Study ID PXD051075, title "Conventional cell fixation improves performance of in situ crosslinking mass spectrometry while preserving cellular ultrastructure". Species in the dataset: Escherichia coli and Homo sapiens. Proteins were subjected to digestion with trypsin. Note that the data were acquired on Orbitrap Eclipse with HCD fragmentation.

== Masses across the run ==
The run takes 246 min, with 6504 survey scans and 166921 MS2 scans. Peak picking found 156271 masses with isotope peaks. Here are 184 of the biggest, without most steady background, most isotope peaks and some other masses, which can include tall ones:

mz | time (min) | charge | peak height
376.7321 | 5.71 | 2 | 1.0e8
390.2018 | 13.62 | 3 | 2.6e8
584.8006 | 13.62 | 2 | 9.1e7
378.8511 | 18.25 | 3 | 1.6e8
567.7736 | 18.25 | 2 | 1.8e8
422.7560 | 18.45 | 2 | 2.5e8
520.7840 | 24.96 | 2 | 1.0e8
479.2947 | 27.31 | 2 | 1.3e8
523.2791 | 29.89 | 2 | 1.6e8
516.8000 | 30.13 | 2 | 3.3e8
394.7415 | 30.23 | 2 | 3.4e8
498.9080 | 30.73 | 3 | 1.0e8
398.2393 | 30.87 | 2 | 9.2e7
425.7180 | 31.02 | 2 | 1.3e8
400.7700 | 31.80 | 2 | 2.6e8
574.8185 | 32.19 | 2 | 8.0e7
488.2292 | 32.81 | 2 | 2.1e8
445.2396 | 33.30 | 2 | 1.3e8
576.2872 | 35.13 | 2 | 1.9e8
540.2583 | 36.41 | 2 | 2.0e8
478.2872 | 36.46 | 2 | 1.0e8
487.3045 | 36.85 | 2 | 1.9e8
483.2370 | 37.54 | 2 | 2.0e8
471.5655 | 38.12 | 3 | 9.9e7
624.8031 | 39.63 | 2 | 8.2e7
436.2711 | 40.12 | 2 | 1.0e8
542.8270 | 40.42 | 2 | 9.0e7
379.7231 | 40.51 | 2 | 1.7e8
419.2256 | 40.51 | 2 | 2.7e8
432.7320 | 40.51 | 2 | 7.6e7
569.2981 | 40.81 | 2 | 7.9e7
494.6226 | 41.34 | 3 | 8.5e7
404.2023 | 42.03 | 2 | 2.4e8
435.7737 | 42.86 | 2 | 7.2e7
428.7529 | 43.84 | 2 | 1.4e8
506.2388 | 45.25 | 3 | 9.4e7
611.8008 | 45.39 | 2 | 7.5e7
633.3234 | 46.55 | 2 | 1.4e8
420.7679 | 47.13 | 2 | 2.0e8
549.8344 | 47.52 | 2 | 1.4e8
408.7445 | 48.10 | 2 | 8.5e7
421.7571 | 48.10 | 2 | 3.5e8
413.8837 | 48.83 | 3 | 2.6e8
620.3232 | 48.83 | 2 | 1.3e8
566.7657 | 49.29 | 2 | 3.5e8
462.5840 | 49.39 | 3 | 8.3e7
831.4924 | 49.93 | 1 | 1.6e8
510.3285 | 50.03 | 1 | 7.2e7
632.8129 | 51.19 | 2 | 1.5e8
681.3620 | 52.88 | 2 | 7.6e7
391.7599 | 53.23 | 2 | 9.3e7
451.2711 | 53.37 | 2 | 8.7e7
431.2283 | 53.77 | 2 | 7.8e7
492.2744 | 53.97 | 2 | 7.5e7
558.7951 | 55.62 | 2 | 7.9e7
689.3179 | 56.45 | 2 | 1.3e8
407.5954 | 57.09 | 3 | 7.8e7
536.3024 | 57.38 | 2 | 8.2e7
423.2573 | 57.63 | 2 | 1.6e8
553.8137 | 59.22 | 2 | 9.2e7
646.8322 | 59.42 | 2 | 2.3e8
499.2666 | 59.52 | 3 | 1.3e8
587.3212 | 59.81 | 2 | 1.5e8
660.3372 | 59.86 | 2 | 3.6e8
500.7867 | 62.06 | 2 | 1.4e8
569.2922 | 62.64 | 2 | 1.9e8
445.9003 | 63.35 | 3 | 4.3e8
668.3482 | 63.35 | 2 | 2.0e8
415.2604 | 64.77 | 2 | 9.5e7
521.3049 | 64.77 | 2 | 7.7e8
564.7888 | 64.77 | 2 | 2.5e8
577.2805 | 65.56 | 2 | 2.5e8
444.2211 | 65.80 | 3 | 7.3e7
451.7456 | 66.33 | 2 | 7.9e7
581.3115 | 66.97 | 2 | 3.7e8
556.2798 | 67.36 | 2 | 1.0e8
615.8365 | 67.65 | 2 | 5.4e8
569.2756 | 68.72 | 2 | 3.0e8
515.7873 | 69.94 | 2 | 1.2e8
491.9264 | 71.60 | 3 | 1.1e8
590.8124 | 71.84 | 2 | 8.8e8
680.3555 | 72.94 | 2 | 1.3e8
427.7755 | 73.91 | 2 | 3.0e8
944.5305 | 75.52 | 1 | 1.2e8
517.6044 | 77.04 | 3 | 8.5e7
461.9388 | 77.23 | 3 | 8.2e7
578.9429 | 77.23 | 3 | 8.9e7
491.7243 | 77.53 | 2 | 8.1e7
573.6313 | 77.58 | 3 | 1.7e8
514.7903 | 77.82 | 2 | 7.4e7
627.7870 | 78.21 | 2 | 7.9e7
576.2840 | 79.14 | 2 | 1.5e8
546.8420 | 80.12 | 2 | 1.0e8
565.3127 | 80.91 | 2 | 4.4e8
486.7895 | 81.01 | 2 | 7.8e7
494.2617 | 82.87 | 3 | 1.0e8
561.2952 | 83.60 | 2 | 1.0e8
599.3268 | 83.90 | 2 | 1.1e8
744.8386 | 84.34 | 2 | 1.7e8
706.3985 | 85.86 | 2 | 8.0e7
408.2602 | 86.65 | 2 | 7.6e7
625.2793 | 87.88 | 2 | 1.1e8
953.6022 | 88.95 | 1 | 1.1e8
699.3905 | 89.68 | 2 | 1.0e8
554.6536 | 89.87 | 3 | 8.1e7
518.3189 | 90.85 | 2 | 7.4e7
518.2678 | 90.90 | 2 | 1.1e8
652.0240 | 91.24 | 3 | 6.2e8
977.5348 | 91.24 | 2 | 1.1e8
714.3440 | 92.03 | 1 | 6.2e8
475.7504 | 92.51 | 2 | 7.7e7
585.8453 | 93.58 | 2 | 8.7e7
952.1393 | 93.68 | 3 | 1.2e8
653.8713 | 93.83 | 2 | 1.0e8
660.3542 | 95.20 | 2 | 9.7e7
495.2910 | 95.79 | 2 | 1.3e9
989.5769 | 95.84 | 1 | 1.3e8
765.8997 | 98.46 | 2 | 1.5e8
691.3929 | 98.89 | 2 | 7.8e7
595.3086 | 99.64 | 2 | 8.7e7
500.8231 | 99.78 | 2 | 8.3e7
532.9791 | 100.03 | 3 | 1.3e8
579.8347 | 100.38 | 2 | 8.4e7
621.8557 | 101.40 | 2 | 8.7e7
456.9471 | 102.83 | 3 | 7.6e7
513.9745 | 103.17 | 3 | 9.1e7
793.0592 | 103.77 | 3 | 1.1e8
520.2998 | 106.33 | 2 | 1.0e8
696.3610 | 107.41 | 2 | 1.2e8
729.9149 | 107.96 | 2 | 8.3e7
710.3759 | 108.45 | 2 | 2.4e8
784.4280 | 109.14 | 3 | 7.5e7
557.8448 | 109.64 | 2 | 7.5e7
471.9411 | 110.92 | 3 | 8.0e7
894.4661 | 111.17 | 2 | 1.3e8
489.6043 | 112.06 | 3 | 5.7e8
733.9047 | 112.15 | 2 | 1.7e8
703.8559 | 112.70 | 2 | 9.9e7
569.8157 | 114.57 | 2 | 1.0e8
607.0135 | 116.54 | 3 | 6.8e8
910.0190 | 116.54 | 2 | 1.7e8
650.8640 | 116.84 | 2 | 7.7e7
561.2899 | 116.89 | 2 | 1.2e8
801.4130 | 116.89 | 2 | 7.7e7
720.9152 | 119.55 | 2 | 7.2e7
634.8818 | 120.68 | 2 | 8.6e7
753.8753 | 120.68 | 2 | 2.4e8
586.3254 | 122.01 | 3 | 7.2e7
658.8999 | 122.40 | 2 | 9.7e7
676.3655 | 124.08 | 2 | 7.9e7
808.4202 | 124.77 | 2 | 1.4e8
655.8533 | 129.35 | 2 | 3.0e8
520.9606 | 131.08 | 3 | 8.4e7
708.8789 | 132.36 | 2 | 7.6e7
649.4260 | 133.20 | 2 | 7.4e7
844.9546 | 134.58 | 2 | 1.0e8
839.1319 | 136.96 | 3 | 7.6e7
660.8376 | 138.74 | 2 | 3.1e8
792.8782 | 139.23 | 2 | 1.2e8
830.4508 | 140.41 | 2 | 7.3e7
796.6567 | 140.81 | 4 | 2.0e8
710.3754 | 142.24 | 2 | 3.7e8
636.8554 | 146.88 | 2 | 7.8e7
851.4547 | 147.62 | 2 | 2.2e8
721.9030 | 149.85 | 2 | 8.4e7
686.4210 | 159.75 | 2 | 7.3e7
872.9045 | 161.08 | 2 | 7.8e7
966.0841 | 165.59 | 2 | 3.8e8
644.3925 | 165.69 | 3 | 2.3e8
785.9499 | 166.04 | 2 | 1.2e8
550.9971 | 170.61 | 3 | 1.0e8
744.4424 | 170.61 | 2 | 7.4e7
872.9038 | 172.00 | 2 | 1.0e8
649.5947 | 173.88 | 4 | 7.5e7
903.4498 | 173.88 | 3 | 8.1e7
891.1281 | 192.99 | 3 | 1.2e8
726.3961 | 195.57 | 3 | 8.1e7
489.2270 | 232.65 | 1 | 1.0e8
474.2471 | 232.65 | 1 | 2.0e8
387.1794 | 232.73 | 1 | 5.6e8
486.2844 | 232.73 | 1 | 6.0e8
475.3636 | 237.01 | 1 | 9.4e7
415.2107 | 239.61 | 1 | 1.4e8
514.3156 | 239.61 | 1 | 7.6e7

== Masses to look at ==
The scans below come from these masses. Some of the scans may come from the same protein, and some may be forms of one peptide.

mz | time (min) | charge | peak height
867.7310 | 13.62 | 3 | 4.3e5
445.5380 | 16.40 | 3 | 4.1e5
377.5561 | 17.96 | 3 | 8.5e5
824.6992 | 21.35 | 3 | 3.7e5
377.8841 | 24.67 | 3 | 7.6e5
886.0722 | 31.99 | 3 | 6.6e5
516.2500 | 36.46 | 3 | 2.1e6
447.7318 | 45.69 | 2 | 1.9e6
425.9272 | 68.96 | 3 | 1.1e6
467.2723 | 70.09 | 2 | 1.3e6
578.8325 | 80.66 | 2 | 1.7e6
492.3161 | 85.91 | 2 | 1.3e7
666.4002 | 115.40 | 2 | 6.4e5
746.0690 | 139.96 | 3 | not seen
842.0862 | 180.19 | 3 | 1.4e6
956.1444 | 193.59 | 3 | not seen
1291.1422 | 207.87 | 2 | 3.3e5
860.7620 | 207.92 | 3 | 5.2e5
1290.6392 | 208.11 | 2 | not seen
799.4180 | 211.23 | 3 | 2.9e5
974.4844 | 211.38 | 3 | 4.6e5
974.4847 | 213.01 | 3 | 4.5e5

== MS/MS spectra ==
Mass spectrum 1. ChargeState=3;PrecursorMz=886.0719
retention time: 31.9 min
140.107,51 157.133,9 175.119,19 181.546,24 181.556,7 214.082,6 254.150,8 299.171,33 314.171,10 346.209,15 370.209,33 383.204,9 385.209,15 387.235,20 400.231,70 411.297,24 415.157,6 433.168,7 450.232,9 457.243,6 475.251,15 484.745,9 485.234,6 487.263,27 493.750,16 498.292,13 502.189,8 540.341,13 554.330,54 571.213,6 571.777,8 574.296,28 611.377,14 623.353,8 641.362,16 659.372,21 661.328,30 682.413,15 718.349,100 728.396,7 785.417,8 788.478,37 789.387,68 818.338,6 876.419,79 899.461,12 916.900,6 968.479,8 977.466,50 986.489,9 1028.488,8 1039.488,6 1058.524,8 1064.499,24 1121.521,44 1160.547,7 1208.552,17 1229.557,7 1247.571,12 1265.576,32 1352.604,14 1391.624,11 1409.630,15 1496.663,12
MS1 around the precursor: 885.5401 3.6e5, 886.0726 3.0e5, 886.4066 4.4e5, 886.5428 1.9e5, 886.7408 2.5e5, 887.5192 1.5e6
Interpretation: [Propionyl]-KNAK[Propionyl]SSGNSSSSGSGSGSTSAGSSSPGAR
Estimated confidence: 0.90
Not ruled out: none in contention
From: Aspartyl/asparaginyl beta-hydroxylase (ASPH, Q12797)
Assigned peaks: 157.133 (a1); 175.119 (y1); 299.171 (b2); 370.209 (b3); 383.204 (y4-17); 400.231 (y4); 450.232 (b8^2); 457.243 (int(NAK[Propionyl]S)); 484.745 (b9-18^2); 485.234 (b9-17^2); 487.263 (y5); 493.750 (b9^2); 554.330 (b4); 571.777 (b11-18^2); 574.296 (y6); 623.353 (b5-18); 641.362 (b5); 661.328 (y7); 718.349 (y8); 728.396 (b6); 785.417 (b7); 789.387 (y9); 876.419 (y10); 899.461 (b8); 968.479 (b9-18); 977.466 (y11); 986.489 (b9); 1064.499 (y12); 1121.521 (y13); 1160.547 (b11); 1208.552 (y14); 1265.576 (y15); 1352.604 (y16); 1409.630 (y17); 1496.663 (y18)

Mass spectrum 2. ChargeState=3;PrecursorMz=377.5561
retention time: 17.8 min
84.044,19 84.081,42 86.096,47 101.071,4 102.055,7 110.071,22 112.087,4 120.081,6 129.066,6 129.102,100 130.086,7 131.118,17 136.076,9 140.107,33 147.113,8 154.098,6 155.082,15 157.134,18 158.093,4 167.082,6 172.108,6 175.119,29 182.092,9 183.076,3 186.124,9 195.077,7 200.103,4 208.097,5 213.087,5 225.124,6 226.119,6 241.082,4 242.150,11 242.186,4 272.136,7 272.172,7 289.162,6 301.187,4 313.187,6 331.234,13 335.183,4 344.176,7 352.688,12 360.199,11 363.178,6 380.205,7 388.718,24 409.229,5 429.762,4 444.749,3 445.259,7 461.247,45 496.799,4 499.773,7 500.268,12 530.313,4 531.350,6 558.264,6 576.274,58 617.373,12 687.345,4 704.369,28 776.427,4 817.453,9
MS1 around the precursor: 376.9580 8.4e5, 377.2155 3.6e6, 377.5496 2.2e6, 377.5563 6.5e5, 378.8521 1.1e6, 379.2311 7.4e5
Interpretation: AGLLPNHRPR
Estimated confidence: 0.98
Not ruled out: none in contention
From: Large ribosomal subunit protein mL66 (MRPS18A, Q9NVS2)
Assigned peaks: 86.096 (L/I immonium); 101.071 (a2); 110.071 (H immonium); 112.087 (R-17 immonium); 129.066 (b2); 158.093 (y1-17); 175.119 (y1); 242.150 (b3); 272.172 (y2); 380.205 (y6-17^2); 388.718 (y6^2); 445.259 (y7^2); 530.313 (y9^2); 776.427 (y6)

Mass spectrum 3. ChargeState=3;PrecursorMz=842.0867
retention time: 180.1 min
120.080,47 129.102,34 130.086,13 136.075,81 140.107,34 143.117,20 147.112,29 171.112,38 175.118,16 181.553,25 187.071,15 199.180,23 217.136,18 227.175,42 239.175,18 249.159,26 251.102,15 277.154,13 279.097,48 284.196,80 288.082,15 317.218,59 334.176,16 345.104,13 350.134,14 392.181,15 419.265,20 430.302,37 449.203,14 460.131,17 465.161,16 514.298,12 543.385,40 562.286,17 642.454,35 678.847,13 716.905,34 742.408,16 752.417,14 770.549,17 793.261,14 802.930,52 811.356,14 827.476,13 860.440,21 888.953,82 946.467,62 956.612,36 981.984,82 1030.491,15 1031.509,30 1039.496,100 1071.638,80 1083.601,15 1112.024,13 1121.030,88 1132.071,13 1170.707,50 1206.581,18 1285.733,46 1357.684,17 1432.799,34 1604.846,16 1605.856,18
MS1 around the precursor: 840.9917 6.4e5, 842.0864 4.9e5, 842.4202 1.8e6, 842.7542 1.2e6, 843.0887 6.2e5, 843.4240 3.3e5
Interpretation: LGIYDADGDGDFDVDDAKVLLGLK
Estimated confidence: 0.99
Not ruled out: none in contention
From: Aspartyl/asparaginyl beta-hydroxylase (ASPH, Q12797)
Assigned peaks: 120.080 (F immonium); 129.102 (y1-18); 130.086 (y1-17); 136.075 (Y immonium); 143.117 (a2); 147.112 (y1); 171.112 (b2); 187.071 (int(DA)); 199.180 (int(LL-28)); 227.175 (int(LL)); 249.159 (int(IY-28)); 251.102 (int(YD-28)); 277.154 (int(IY)); 279.097 (int(YD)); 284.196 (b3); 288.082 (int(DGD)); 317.218 (y3); 334.176 (int(GIY)); 345.104 (int(DGDG)); 350.134 (int(YDA)); 392.181 (int(IYD)); 430.302 (y4); 449.203 (int(GIYD)); 465.161 (int(YDAD)); 543.385 (y5); 562.286 (b5); 642.454 (y6); 716.905 (y13^2); 770.549 (y7); 802.930 (y15^2); 860.440 (y16^2); 888.953 (y17^2); 946.467 (y18^2); 956.612 (y9); 981.984 (y19^2); 1030.491 (y20-18^2); 1039.496 (y20^2); 1071.638 (y10); 1112.024 (y21-18^2); 1121.030 (y21^2); 1170.707 (y11); 1285.733 (y12); 1432.799 (y13); 1604.846 (y15); 1605.856 (y15 isotope)

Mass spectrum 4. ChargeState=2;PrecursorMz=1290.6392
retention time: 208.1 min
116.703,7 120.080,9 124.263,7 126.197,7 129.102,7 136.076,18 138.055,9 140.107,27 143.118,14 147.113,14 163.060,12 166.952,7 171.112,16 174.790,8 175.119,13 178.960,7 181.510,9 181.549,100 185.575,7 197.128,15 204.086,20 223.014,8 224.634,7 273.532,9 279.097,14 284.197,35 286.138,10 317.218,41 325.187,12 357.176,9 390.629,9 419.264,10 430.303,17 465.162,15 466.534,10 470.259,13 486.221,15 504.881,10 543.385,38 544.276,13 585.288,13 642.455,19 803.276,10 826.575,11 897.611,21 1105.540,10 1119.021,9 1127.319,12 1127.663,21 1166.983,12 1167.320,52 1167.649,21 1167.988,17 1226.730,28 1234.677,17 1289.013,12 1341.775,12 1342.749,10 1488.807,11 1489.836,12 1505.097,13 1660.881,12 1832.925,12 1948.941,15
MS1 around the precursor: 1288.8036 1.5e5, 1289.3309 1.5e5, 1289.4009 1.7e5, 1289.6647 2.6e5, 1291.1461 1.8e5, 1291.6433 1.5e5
Against scan 3, the neutral mass is about 56.03 Da heavier. The peaks in common include that scan's b2, b3, y1, y3, y4, y5 and y6. Moved by the same mass: that scan's y7 to 826.575, y10 to 1127.663, y11 to 1226.730, y15 to 1660.881.
Interpretation: LGIYDADGDGDFDVDDAK[Propionyl]VLLGLK
Estimated confidence: 0.90
Not ruled out: none in contention
From: Aspartyl/asparaginyl beta-hydroxylase (ASPH, Q12797)
Assigned peaks: 120.080 (F immonium); 129.102 (y1-18); 136.076 (Y immonium); 143.118 (a2); 147.113 (y1); 171.112 (b2); 284.197 (b3); 317.218 (y3); 430.303 (y4); 465.162 (int(YDAD)); 470.259 (int(DAK[Propionyl]V)); 486.221 (int(DDAK[Propionyl])); 543.385 (y5); 544.276 (b5-18); 642.455 (y6); 826.575 (y7); 897.611 (y8); 1127.663 (y10); 1226.730 (y11); 1660.881 (y15); 1832.925 (y17)

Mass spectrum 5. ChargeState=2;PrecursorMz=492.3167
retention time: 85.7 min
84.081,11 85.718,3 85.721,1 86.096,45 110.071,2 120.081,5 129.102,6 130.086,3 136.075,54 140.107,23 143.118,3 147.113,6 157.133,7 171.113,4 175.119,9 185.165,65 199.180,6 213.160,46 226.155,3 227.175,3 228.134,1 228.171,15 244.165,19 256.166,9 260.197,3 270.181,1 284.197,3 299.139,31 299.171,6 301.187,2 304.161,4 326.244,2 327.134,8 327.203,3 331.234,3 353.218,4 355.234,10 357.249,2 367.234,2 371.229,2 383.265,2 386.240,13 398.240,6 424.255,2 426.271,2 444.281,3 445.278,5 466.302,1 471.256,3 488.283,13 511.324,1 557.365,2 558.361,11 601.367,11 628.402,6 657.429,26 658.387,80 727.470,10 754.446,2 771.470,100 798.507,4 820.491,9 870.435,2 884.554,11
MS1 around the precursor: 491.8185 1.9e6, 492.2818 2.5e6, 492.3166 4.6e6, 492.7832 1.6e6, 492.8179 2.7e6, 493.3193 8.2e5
Interpretation: VLLGLK[Propionyl]ER
Estimated confidence: 0.90
Not ruled out: none in contention
From: Aspartyl/asparaginyl beta-hydroxylase (ASPH, Q12797)
Assigned peaks: 86.096 (L/I immonium); 143.118 (int(LG-28)); 171.113 (int(LG)); 175.119 (y1); 185.165 (a2); 199.180 (int(LL-28)); 213.160 (b2); 227.175 (int(LL)); 284.197 (int(LLG)); 301.187 (y4^2); 304.161 (y2); 326.244 (b3); 355.234 (int(GLK[Propionyl])); 383.265 (b4); 386.240 (y6^2); 471.256 (y3-17); 488.283 (y3); 601.367 (y4); 658.387 (y5); 754.446 (y6-17); 771.470 (y6); 884.554 (y7)

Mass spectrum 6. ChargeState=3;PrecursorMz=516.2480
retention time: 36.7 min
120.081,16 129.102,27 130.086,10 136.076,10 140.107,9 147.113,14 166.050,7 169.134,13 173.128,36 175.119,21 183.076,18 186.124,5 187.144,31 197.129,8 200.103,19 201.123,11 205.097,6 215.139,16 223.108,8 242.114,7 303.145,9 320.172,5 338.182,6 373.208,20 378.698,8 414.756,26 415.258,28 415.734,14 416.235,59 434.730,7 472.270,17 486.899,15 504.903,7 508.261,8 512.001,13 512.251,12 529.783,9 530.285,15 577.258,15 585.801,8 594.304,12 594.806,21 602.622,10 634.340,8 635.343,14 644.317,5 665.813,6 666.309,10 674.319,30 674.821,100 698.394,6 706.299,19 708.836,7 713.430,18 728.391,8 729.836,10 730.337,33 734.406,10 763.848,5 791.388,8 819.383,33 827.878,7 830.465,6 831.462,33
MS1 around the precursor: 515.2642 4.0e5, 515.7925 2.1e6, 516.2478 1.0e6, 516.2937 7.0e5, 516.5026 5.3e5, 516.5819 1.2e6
Interpretation: AQC[Carbamidomethyl]EDDLAEK[Propionyl]RR
Estimated confidence: 0.85
Not ruled out: none in contention
From: Aspartyl/asparaginyl beta-hydroxylase (ASPH, Q12797)
Assigned peaks: 175.119 (y1); 183.076 (b2-17); 200.103 (b2); 414.756 (y6^2); 415.258 (y6^2 isotope); 472.270 (y7^2); 529.783 (y8^2); 594.304 (y9^2); 665.813 (y10-17^2); 674.319 (y10^2); 698.394 (y5-17); 729.836 (y11-17^2)

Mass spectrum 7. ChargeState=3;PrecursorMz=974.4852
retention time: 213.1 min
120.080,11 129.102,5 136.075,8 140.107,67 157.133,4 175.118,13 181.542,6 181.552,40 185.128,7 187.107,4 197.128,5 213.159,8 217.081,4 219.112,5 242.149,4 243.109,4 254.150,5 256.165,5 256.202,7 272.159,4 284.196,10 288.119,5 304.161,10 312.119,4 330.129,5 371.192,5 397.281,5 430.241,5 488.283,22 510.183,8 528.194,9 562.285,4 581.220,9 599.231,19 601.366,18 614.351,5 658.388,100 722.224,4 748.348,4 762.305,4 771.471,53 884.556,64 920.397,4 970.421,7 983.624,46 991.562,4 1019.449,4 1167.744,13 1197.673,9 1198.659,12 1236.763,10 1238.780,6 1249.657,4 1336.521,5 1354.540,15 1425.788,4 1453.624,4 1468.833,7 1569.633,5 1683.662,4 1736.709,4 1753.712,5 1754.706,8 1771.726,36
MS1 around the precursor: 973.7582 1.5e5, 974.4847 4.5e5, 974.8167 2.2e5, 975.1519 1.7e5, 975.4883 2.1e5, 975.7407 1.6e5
Relative to scan 4, the neutral mass is about 341.17 Da heavier. Shared peaks include that scan's b3. Shifted by that mass: that scan's y1 to 488.283 (y3 here), y3 to 658.388 (y5 here), y4 to 771.471 (y6 here), y5 to 884.556 (y7 here), y6 to 983.624 (y8 here).
Interpretation: LGIYDADGDGDFDVDDAK[Propionyl]VLLGLK[Propionyl]ER
Estimated confidence: 0.90
Not ruled out: none in contention
From: Aspartyl/asparaginyl beta-hydroxylase (ASPH, Q12797)
Assigned peaks: 120.080 (F immonium); 136.075 (Y immonium); 175.118 (y1); 213.159 (int(VL)); 256.165 (int(AK[Propionyl])); 256.202 (a3); 284.196 (b3); 304.161 (y2); 330.129 (int(DVD)); 371.192 (int(DAK[Propionyl])); 397.281 (int(K[Propionyl]VL)); 488.283 (y3); 562.285 (b5); 601.366 (y4); 658.388 (y5); 748.348 (b7); 771.471 (y6); 884.556 (y7); 920.397 (b9); 983.624 (y8); 1019.449 (b19^2); 1167.744 (y9); 1238.780 (y10); 1336.521 (b13-18); 1354.540 (b13); 1468.833 (y12); 1683.662 (b16); 1754.706 (b17)

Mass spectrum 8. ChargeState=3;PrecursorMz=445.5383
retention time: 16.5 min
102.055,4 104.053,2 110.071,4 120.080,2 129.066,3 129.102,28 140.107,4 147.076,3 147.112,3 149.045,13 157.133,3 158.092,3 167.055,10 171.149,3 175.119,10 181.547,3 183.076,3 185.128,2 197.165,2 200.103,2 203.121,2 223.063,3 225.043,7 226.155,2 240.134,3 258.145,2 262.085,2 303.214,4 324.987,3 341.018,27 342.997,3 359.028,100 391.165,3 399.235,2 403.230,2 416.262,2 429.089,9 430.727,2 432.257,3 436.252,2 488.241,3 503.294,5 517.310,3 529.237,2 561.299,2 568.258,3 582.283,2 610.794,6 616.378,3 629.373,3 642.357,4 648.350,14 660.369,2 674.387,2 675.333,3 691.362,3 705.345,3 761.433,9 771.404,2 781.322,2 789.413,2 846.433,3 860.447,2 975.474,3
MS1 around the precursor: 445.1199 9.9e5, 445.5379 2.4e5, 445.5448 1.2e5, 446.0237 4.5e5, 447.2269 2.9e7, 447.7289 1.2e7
Compared with scan 6, the neutral mass is about 212.13 Da lighter. The peaks in common include that scan's b2 and y1. Moved by the same mass, divided by the ion's charge: that scan's y9^2 to 488.241 (y8^2 here), y10^2 to 568.258 (y9^2 here).
Interpretation: AQC[Carbamidomethyl]EDDLAEKR
Estimated confidence: 0.90
Not ruled out: none in contention
From: Aspartyl/asparaginyl beta-hydroxylase (ASPH, Q12797)
Assigned peaks: 102.055 (E immonium); 158.092 (y1-17); 175.119 (y1); 183.076 (b2-17); 200.103 (b2); 303.214 (y2); 432.257 (y3); 488.241 (y8^2); 503.294 (y4); 568.258 (y9^2); 616.378 (y5); 846.433 (y7); 975.474 (y8)
Likely interfering peptide: RGEEGHDPKEPEQLR, 4+, precursor 444.97. Ions: 416.262 (y3); 529.237 (b5); 642.357 (y5); 771.404 (y6); 781.322 (b7)

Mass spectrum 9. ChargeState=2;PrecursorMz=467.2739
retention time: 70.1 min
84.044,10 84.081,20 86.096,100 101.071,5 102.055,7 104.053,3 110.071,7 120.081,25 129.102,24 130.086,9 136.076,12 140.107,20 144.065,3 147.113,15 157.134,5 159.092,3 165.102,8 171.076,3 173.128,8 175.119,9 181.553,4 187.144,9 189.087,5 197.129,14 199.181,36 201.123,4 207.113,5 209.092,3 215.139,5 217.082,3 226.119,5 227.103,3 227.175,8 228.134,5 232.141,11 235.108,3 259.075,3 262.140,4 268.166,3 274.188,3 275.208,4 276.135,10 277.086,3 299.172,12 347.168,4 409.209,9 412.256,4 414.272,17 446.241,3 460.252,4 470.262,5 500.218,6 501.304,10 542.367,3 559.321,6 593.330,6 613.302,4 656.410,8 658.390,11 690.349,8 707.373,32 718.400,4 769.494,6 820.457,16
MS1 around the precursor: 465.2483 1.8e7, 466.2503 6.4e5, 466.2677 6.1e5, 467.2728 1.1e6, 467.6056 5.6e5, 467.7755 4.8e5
Interpretation: LLNK[Propionyl]FDK
Estimated confidence: 0.90
Not ruled out: none in contention
From: Aspartyl/asparaginyl beta-hydroxylase (ASPH, Q12797)
Assigned peaks: 84.081 (K-17 immonium); 86.096 (L/I immonium); 120.081 (F immonium); 129.102 (y1-18); 130.086 (y1-17); 147.113 (y1); 199.181 (a2); 227.175 (b2); 228.134 (int(LN)); 262.140 (y2); 299.172 (int(NK[Propionyl])); 409.209 (y3); 412.256 (int(LNK[Propionyl])); 446.241 (int(NK[Propionyl]F)); 559.321 (int(LNK[Propionyl]F)); 593.330 (y4); 690.349 (y5-17); 707.373 (y5); 820.457 (y6)

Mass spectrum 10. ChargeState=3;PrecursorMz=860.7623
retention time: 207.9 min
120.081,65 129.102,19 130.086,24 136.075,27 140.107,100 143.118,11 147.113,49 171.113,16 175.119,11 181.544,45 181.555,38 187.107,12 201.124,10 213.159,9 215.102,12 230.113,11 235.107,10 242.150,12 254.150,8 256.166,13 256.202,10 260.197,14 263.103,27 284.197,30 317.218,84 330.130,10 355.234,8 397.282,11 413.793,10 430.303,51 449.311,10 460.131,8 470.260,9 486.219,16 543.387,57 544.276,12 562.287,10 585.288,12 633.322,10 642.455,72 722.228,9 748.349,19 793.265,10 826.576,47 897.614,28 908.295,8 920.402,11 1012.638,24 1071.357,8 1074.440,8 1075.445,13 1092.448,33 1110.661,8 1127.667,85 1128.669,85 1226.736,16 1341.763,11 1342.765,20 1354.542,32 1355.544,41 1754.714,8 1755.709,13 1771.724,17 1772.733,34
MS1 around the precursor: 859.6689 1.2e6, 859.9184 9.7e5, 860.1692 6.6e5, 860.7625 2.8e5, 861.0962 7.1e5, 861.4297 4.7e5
The same neutral mass as scan 4, in a different charge state and at about the same time. Recurring here: that scan's y3, y4, y5, y6, y7, y8, y10 and y11.
Interpretation: LGIYDADGDGDFDVDDAK[Propionyl]VLLGLK
Estimated confidence: 0.90
Not ruled out: none in contention
From: Aspartyl/asparaginyl beta-hydroxylase (ASPH, Q12797)
Assigned peaks: 120.081 (F immonium); 129.102 (y1-18); 130.086 (y1-17); 136.075 (Y immonium); 143.118 (a2); 147.113 (y1); 171.113 (b2); 187.107 (int(DV-28)); 213.159 (int(VL)); 215.102 (int(DV)); 235.107 (int(DF-28)); 256.166 (int(AK[Propionyl])); 256.202 (a3); 260.197 (y2); 263.103 (int(DF)); 284.197 (b3); 317.218 (y3); 330.130 (int(DVD)); 355.234 (int(AK[Propionyl]V)); 397.282 (int(K[Propionyl]VL)); 413.793 (y7^2); 430.303 (y4); 449.311 (y8^2); 470.260 (int(DAK[Propionyl]V)); 486.219 (int(DDAK[Propionyl])); 543.387 (y5); 544.276 (b5-18); 562.287 (b5); 633.322 (b6); 642.455 (y6); 748.349 (b7); 826.576 (y7); 897.614 (y8); 920.402 (b9); 1012.638 (y9); 1074.440 (b11-18); 1092.448 (b11); 1127.667 (y10); 1128.669 (y10 isotope); 1226.736 (y11); 1341.763 (y12); 1354.542 (b13); 1355.544 (b13 isotope); 1754.714 (b17); 1755.709 (b17 isotope)

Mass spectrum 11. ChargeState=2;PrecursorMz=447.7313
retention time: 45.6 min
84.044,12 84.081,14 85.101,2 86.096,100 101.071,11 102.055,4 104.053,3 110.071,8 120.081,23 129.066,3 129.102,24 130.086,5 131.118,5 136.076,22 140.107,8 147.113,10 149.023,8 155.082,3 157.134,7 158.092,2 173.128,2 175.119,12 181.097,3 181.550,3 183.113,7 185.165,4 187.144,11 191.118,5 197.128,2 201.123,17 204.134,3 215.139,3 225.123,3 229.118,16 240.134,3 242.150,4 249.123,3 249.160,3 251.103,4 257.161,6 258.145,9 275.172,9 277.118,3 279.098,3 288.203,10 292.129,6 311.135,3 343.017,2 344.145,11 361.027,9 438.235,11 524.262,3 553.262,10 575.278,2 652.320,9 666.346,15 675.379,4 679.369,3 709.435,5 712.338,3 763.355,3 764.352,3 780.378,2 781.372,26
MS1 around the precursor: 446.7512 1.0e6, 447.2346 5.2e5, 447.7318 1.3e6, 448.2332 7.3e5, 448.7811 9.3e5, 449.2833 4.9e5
Interpretation: IDIDYQK
Estimated confidence: 0.90
Not ruled out: none in contention
Assigned peaks: 84.044 (Q-17 immonium); 84.081 (K-17 immonium); 86.096 (L/I immonium); 101.071 (Q immonium); 129.102 (y1-18); 130.086 (y1-17); 136.076 (Y immonium); 147.113 (y1); 201.123 (a2); 229.118 (b2); 251.103 (int(DY-28)); 257.161 (y2-18); 258.145 (y2-17); 275.172 (y2); 279.098 (int(DY)); 292.129 (int(YQ)); 344.145 (int(DID)); 438.235 (y3); 553.262 (y4); 666.346 (y5); 763.355 (y6-18); 764.352 (y6-17); 781.372 (y6)

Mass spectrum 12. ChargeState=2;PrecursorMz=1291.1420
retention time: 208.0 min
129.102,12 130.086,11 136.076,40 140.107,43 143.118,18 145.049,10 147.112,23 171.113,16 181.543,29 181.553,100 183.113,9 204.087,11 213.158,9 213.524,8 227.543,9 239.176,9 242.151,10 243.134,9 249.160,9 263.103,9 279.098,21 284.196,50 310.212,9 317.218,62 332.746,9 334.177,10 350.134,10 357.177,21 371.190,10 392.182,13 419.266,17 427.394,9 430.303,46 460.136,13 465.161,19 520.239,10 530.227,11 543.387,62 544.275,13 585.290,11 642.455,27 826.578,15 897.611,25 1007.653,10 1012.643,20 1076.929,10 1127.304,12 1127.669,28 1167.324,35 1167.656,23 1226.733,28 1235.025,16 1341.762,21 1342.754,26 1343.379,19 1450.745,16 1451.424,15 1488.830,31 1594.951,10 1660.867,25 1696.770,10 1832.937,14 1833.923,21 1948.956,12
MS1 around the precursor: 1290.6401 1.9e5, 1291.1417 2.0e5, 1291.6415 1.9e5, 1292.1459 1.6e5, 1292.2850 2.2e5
Interpretation: LGIYDADGDGDFDVDDAK[Propionyl]VLLGLK via the M+1 peak
Estimated confidence: 0.90
Not ruled out: none in contention
From: Aspartyl/asparaginyl beta-hydroxylase (ASPH, Q12797)
Assigned peaks: 129.102 (y1-18); 130.086 (y1-17); 136.076 (Y immonium); 143.118 (a2); 147.112 (y1); 171.113 (b2); 213.158 (int(VL)); 263.103 (int(DF)); 279.098 (int(YD)); 284.196 (b3); 317.218 (y3); 334.177 (int(GIY)); 350.134 (int(YDA)); 371.190 (int(DAK[Propionyl])); 392.182 (int(IYD)); 430.303 (y4); 465.161 (int(YDAD)); 543.387 (y5); 544.275 (b5-18); 642.455 (y6); 826.578 (y7); 897.611 (y8); 1012.643 (y9); 1127.669 (y10); 1226.733 (y11); 1341.762 (y12); 1342.754 (y12 isotope); 1488.830 (y13); 1660.867 (y15); 1832.937 (y17)

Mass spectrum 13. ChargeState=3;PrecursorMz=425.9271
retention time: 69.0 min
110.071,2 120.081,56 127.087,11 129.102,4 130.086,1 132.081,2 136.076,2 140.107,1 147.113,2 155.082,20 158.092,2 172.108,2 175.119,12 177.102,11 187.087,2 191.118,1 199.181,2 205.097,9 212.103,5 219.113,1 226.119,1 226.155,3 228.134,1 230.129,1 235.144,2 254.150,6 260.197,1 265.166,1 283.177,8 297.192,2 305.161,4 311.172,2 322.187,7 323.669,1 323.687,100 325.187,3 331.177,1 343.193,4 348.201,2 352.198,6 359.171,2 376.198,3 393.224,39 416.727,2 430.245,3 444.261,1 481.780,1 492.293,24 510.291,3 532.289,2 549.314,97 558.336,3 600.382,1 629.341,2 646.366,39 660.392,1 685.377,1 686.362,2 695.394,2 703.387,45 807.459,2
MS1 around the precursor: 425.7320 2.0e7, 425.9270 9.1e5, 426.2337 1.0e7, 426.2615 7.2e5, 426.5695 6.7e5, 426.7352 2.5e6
Interpretation: LLNKFDK[Propionyl]TIK
Estimated confidence: 0.40
Not ruled out: none in contention
From: Aspartyl/asparaginyl beta-hydroxylase (ASPH, Q12797), if the peptide is right
Assigned peaks: 120.081 (F immonium); 129.102 (y1-18); 130.086 (y1-17); 147.113 (y1); 199.181 (a2); 226.155 (b4-18^2); 260.197 (y2); 322.187 (y5-17^2); 660.392 (y5); 807.459 (y6)

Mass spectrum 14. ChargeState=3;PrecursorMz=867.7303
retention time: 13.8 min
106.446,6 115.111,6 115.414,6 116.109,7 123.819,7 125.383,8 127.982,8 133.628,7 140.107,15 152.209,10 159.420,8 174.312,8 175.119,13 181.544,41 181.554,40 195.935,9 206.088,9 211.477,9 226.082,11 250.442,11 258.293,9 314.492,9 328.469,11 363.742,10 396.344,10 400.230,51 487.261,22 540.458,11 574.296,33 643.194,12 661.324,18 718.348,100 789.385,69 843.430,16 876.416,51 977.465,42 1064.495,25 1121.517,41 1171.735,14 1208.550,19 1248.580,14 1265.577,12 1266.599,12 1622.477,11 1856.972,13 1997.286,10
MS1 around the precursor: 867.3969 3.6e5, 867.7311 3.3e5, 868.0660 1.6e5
Interpretation: KNAK[Propionyl]SSGNSSSSGSGSGSTSAGSSSPGAR via the M+1 peak
Estimated confidence: 0.70
Not ruled out: none in contention
From: Aspartyl/asparaginyl beta-hydroxylase (ASPH, Q12797), if the peptide is right
Assigned peaks: 175.119 (y1); 400.230 (y4); 487.261 (y5); 574.296 (y6); 661.324 (y7); 718.348 (y8); 789.385 (y9); 843.430 (b8); 876.416 (y10); 977.465 (y11); 1064.495 (y12); 1121.517 (y13); 1208.550 (y14); 1248.580 (b13); 1265.577 (y15)

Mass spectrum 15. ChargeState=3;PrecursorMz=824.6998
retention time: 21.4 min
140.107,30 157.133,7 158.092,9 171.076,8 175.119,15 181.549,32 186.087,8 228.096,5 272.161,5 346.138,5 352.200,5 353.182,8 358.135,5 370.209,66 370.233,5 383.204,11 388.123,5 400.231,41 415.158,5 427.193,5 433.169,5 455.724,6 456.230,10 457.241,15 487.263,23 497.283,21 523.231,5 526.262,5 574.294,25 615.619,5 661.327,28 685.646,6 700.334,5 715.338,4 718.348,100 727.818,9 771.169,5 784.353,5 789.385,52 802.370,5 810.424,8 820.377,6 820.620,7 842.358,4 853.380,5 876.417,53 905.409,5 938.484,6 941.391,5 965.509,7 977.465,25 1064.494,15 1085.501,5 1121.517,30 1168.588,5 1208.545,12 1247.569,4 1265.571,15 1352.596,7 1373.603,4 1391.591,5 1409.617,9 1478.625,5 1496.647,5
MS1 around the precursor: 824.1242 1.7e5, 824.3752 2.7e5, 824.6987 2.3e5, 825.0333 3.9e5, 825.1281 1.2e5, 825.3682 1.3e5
Relative to scan 1, the neutral mass is about 184.12 Da lighter. Shared peaks include that scan's y11, y12, y13, y14, y15, y16, y17 and y18. Shifted by that mass: scan 1's b3 to 186.087 (b2 here), b4 to 370.209 (b3 here), b5 to 457.241 (b4 here), b8 to 715.338 (b7 here), b9 to 802.370 (b8 here).
Interpretation: NAK[Propionyl]SSGNSSSSGSGSGSTSAGSSSPGAR
Estimated confidence: 0.90
Not ruled out: none in contention
From: Aspartyl/asparaginyl beta-hydroxylase (ASPH, Q12797)
Assigned peaks: 158.092 (a2); 175.119 (y1); 186.087 (b2); 272.161 (int(K[Propionyl]S)); 346.138 (int(SSGN)); 352.200 (b3-18); 353.182 (b3-17); 370.209 (b3); 383.204 (y4-17); 400.231 (y4); 457.241 (b4); 487.263 (y5); 523.231 (b11-18^2); 526.262 (b5-18); 574.294 (y6); 661.327 (y7); 700.334 (y8-18); 715.338 (b7); 718.348 (y8); 784.353 (b8-18); 789.385 (y9); 802.370 (b8); 842.358 (b19^2); 876.417 (y10); 941.391 (b22-17^2); 977.465 (y11); 1064.494 (y12); 1121.517 (y13); 1208.545 (y14); 1247.569 (y15-18); 1265.571 (y15); 1352.596 (y16); 1409.617 (y17); 1496.647 (y18)

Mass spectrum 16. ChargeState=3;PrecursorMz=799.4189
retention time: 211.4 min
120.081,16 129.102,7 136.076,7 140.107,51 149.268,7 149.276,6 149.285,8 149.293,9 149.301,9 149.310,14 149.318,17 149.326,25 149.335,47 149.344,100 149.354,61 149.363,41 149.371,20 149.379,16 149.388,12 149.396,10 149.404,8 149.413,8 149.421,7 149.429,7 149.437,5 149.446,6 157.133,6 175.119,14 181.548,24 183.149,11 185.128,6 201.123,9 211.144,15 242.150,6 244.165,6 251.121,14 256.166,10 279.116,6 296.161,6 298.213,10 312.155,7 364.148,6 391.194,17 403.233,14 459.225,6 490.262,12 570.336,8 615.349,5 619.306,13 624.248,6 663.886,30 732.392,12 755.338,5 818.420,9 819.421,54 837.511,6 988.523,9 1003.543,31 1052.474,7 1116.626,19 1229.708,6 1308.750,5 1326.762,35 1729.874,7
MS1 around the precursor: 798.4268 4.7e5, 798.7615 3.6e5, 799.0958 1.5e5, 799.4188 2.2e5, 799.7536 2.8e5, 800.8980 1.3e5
Interpretation: MFESFIESVPLLK[Propionyl]SLEVSER
Estimated confidence: 0.90
Not ruled out: none in contention
From: cAMP-dependent protein kinase type II-alpha regulatory subunit (PRKAR2A, P13861)
Assigned peaks: 120.081 (F immonium); 175.119 (y1); 251.121 (a2); 279.116 (b2); 364.148 (int(FES)); 391.194 (y3); 490.262 (y4); 619.306 (y5); 624.248 (b5-18); 663.886 (y11^2); 732.392 (y6); 755.338 (b6); 819.421 (y7); 1003.543 (y8); 1052.474 (b9-18); 1116.626 (y9); 1229.708 (y10); 1308.750 (y11-18); 1326.762 (y11)

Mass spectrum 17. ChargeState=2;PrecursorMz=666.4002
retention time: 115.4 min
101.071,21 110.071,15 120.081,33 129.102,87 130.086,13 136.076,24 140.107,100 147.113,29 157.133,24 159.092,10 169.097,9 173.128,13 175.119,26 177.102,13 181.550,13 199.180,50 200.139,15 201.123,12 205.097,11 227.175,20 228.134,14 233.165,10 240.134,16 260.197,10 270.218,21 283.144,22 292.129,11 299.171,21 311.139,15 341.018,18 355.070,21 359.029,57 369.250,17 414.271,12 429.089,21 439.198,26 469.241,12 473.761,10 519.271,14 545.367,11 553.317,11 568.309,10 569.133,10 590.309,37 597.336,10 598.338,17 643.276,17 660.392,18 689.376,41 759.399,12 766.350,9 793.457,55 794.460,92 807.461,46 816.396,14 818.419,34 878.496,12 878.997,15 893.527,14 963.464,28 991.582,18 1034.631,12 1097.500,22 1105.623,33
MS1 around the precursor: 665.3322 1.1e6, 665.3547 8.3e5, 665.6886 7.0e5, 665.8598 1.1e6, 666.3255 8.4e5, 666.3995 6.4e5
Against scan 9, this peptide measures about 398.25 Da heavier. The peaks in common include that scan's b2 and y1. Moved by the same mass: scan 9's y2 to 660.392 (y5 here), y3 to 807.461 (y6 here), y4 to 991.582 (y7 here), y5 to 1105.623 (y8 here).
Interpretation: LLNK[Propionyl]FDK[Propionyl]TIK
Estimated confidence: 0.90
Not ruled out: none in contention
From: Aspartyl/asparaginyl beta-hydroxylase (ASPH, Q12797)
Assigned peaks: 120.081 (F immonium); 129.102 (y1-18); 130.086 (y1-17); 147.113 (y1); 199.180 (a2); 227.175 (b2); 260.197 (y2); 545.367 (y4); 553.317 (y8^2); 660.392 (y5); 807.461 (y6); 991.582 (y7); 1105.623 (y8)

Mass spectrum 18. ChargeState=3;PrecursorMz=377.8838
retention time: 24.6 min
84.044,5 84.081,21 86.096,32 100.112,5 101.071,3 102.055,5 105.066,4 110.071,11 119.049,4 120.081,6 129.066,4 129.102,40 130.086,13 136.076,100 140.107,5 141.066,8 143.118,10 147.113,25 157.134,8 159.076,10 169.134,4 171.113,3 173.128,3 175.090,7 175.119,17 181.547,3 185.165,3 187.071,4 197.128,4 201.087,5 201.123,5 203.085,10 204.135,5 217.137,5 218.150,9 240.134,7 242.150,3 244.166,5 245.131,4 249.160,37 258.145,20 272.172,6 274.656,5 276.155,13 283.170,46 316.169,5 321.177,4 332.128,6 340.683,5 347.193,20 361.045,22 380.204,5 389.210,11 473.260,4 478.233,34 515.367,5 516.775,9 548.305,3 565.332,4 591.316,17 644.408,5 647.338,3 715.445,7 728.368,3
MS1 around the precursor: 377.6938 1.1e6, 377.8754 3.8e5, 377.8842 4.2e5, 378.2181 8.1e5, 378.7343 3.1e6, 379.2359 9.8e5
Compared with scan 2, the neutral mass is about 0.98 Da heavier. Shared peaks include that scan's b2, b3, y1 and y2. Shifted by that mass, divided by the ion's charge: that scan's y6^2 to 389.210.
Interpretation: AGLLPN[Deamidated]HRPR
Estimated confidence: 0.99
Not ruled out: none in contention
From: Large ribosomal subunit protein mL66 (MRPS18A, Q9NVS2)
Assigned peaks: 86.096 (L/I immonium); 101.071 (a2); 110.071 (H immonium); 129.066 (b2); 175.119 (y1); 242.150 (b3); 272.172 (y2); 274.656 (y4-17^2); 283.170 (y4^2); 340.683 (y5^2); 389.210 (y6^2); 548.305 (y4-17); 565.332 (y4)

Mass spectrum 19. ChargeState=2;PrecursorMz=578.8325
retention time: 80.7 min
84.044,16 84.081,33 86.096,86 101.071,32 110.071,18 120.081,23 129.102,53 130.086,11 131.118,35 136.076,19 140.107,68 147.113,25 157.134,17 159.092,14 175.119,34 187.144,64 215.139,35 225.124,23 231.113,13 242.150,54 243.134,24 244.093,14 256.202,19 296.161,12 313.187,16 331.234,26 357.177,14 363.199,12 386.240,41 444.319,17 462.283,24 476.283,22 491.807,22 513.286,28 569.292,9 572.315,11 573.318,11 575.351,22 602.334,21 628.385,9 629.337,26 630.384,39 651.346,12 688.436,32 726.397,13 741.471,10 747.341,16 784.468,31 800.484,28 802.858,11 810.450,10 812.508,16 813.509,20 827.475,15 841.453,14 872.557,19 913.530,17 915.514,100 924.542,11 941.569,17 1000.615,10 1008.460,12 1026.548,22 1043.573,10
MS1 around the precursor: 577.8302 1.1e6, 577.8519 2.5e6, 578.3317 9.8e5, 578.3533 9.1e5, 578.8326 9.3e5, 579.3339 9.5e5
Interpretation: IQDGLGELK[Propionyl]K
Estimated confidence: 0.90
Not ruled out: none in contention
From: Cullin-1 (CUL1, Q13616)
Assigned peaks: 84.044 (E-18 immonium); 84.081 (K-17 immonium); 86.096 (L/I immonium); 101.071 (Q immonium); 129.102 (y1-18); 130.086 (y1-17); 147.113 (y1); 225.124 (b2-17); 242.150 (b2); 331.234 (y2); 357.177 (b3); 444.319 (y3); 513.286 (y9-18^2); 630.384 (y5); 800.484 (y7); 915.514 (y8); 1026.548 (y9-17); 1043.573 (y9)

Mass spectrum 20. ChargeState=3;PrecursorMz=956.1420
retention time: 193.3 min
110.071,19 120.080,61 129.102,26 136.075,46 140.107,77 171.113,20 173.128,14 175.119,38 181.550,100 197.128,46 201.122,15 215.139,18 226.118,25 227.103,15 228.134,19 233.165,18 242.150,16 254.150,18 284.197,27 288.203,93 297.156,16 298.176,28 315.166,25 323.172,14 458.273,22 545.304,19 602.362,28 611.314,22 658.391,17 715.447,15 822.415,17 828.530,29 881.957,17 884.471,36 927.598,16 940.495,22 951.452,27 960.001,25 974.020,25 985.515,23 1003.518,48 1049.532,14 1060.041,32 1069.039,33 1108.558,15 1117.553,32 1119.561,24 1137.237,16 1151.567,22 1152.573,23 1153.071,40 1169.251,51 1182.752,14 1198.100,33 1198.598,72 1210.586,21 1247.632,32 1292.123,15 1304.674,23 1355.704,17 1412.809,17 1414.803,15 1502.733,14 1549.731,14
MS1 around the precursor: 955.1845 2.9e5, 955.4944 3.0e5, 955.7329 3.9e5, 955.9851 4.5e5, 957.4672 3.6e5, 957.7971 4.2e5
Interpretation: unknown

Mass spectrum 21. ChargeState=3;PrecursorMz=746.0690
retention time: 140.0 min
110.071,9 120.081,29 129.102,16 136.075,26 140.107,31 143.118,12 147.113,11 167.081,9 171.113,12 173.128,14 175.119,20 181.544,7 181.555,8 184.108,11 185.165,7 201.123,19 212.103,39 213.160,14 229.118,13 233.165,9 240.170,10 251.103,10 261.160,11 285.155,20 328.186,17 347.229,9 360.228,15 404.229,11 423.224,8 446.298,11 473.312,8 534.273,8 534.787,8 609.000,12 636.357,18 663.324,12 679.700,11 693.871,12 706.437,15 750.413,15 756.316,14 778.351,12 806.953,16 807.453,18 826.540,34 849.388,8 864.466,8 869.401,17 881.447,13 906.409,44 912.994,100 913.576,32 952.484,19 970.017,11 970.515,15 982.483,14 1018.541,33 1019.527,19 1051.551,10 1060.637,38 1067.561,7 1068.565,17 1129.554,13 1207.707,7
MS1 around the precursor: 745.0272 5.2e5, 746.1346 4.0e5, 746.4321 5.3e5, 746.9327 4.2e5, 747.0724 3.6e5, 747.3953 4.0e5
Interpretation: VTPNPDLLDLVQTADEK[Propionyl]RR
Estimated confidence: 0.70
Not ruled out: none in contention
From: Synaptopodin (SYNPO, Q8N3V7), if the peptide is right
Assigned peaks: 173.128 (a2); 175.119 (y1); 201.123 (b2); 328.186 (int(DLV)); 636.357 (y10^2); 693.871 (y11^2); 750.413 (y12^2); 806.953 (y13^2); 807.453 (y13^2 isotope); 864.466 (y14^2); 912.994 (y15^2); 970.017 (y16^2); 970.515 (y16^2 isotope); 1018.541 (y17^2)

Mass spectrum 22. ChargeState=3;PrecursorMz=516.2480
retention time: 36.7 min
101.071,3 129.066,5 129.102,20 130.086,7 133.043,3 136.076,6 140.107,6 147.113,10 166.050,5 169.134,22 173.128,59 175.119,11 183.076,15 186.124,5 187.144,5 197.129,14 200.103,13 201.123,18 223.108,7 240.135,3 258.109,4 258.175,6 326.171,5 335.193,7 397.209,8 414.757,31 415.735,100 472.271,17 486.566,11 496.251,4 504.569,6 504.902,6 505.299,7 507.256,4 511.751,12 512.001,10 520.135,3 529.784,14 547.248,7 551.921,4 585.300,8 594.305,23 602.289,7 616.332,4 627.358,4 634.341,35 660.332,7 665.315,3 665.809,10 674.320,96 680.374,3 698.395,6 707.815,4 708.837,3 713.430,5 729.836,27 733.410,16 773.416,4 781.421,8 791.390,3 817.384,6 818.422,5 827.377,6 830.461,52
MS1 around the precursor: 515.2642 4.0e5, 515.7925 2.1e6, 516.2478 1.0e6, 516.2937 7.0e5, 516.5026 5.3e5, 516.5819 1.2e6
The same precursor as scan 6 and at about the same time. Recurring here: that scan's b2, y1, y6^2, y7^2, y8^2, y9^2 and y10^2.
Interpretation: AQC[Carbamidomethyl]EDDLAEK[Propionyl]RR
Estimated confidence: 0.90
Not ruled out: none in contention
From: Aspartyl/asparaginyl beta-hydroxylase (ASPH, Q12797)
Assigned peaks: 101.071 (Q immonium); 133.043 (C(cam) immonium); 175.119 (y1); 183.076 (b2-17); 200.103 (b2); 258.175 (y3^2); 414.757 (y6^2); 472.271 (y7^2); 520.135 (int(C[Carbamidomethyl]EDD)); 529.784 (y8^2); 585.300 (y9-18^2); 594.305 (y9^2); 627.358 (y4-17); 665.315 (y10-18^2); 665.809 (y10-17^2); 674.320 (y10^2); 698.395 (y5-17); 729.836 (y11-17^2)

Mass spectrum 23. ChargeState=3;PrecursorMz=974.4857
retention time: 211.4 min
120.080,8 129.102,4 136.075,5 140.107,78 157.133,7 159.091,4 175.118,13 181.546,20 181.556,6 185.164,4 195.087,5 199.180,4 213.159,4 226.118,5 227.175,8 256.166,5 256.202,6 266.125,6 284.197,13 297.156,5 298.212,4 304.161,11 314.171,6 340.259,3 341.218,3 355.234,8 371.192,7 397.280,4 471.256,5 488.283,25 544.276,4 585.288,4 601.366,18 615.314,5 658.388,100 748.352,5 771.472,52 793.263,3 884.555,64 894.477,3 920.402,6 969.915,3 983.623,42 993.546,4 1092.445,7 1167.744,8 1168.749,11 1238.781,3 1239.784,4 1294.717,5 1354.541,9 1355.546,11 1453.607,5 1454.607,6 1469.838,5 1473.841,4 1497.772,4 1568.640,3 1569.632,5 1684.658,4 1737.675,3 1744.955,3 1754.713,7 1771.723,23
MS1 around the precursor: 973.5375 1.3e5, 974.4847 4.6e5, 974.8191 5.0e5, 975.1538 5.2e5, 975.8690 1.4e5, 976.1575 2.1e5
The same precursor as scan 7, but 2 min earlier. The peaks in common include that scan's y3, y4, y5, y6, y7, y8, y9 and y10.
Interpretation: LGIYDADGDGDFDVDDAK[Propionyl]VLLGLK[Propionyl]ER
Estimated confidence: 0.90
Not ruled out: none in contention
From: Aspartyl/asparaginyl beta-hydroxylase (ASPH, Q12797)
Assigned peaks: 120.080 (F immonium); 136.075 (Y immonium); 175.118 (y1); 185.164 (int(VL-28)); 199.180 (int(LL-28)); 213.159 (int(VL)); 227.175 (int(LL)); 256.166 (int(AK[Propionyl])); 256.202 (a3); 284.197 (b3); 298.212 (int(LK[Propionyl])); 304.161 (y2); 314.171 (int(K[Propionyl]E)); 355.234 (int(AK[Propionyl]V)); 371.192 (int(DAK[Propionyl])); 397.280 (int(K[Propionyl]VL)); 471.256 (y3-17); 488.283 (y3); 544.276 (b5-18); 601.366 (y4); 615.314 (b6-18); 658.388 (y5); 748.352 (b7); 771.472 (y6); 884.555 (y7); 920.402 (b9); 969.915 (b18^2); 983.623 (y8); 1092.445 (b11); 1167.744 (y9); 1168.749 (y9 isotope); 1238.781 (y10); 1239.784 (y10 isotope); 1354.541 (b13); 1355.546 (b13 isotope); 1453.607 (b14); 1454.607 (b14 isotope); 1568.640 (b15); 1569.632 (b15 isotope); 1754.713 (b17)

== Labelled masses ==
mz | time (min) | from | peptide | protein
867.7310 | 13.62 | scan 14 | KNAK[Propionyl]SSGNSSSSGSGSGSTSAGSSSPGAR via the M+1 peak (uncertain) | ASPH, if the peptide is right
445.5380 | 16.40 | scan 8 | AQC[Carbamidomethyl]EDDLAEKR | ASPH
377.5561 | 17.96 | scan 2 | AGLLPNHRPR | MRPS18A
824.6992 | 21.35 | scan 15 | NAK[Propionyl]SSGNSSSSGSGSGSTSAGSSSPGAR | ASPH
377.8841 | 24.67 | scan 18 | AGLLPN[Deamidated]HRPR | MRPS18A
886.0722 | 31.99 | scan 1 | [Propionyl]-KNAK[Propionyl]SSGNSSSSGSGSGSTSAGSSSPGAR | ASPH
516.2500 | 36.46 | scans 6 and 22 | AQC[Carbamidomethyl]EDDLAEK[Propionyl]RR | ASPH
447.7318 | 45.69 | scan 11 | IDIDYQK | -
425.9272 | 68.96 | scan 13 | LLNKFDK[Propionyl]TIK (only a guess) | ASPH, if the peptide is right
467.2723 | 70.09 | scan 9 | LLNK[Propionyl]FDK | ASPH
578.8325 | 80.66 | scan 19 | IQDGLGELK[Propionyl]K | CUL1
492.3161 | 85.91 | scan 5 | VLLGLK[Propionyl]ER | ASPH
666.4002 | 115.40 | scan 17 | LLNK[Propionyl]FDK[Propionyl]TIK | ASPH
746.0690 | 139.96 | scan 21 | VTPNPDLLDLVQTADEK[Propionyl]RR (uncertain) | SYNPO, if the peptide is right
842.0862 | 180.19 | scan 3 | LGIYDADGDGDFDVDDAKVLLGLK | ASPH
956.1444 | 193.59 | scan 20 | unknown | -
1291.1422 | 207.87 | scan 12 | LGIYDADGDGDFDVDDAK[Propionyl]VLLGLK via the M+1 peak | ASPH
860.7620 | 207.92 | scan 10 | LGIYDADGDGDFDVDDAK[Propionyl]VLLGLK | ASPH
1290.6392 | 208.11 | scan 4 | LGIYDADGDGDFDVDDAK[Propionyl]VLLGLK | ASPH
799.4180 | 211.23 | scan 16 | MFESFIESVPLLK[Propionyl]SLEVSER | PRKAR2A
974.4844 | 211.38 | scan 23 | LGIYDADGDGDFDVDDAK[Propionyl]VLLGLK[Propionyl]ER | ASPH
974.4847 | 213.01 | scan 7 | LGIYDADGDGDFDVDDAK[Propionyl]VLLGLK[Propionyl]ER | ASPH

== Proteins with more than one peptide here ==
- Scans 1, 3, 4, 5, 6, 7, 8, 9, 10, 12, 15, 17, 22 and 23: 9 peptides of Aspartyl/asparaginyl beta-hydroxylase (ASPH, Q12797). These scans cover residues 5-33, 87-112, 333-342 and 382-393 of its 758 residues. Scans 13 and 14 may belong here too.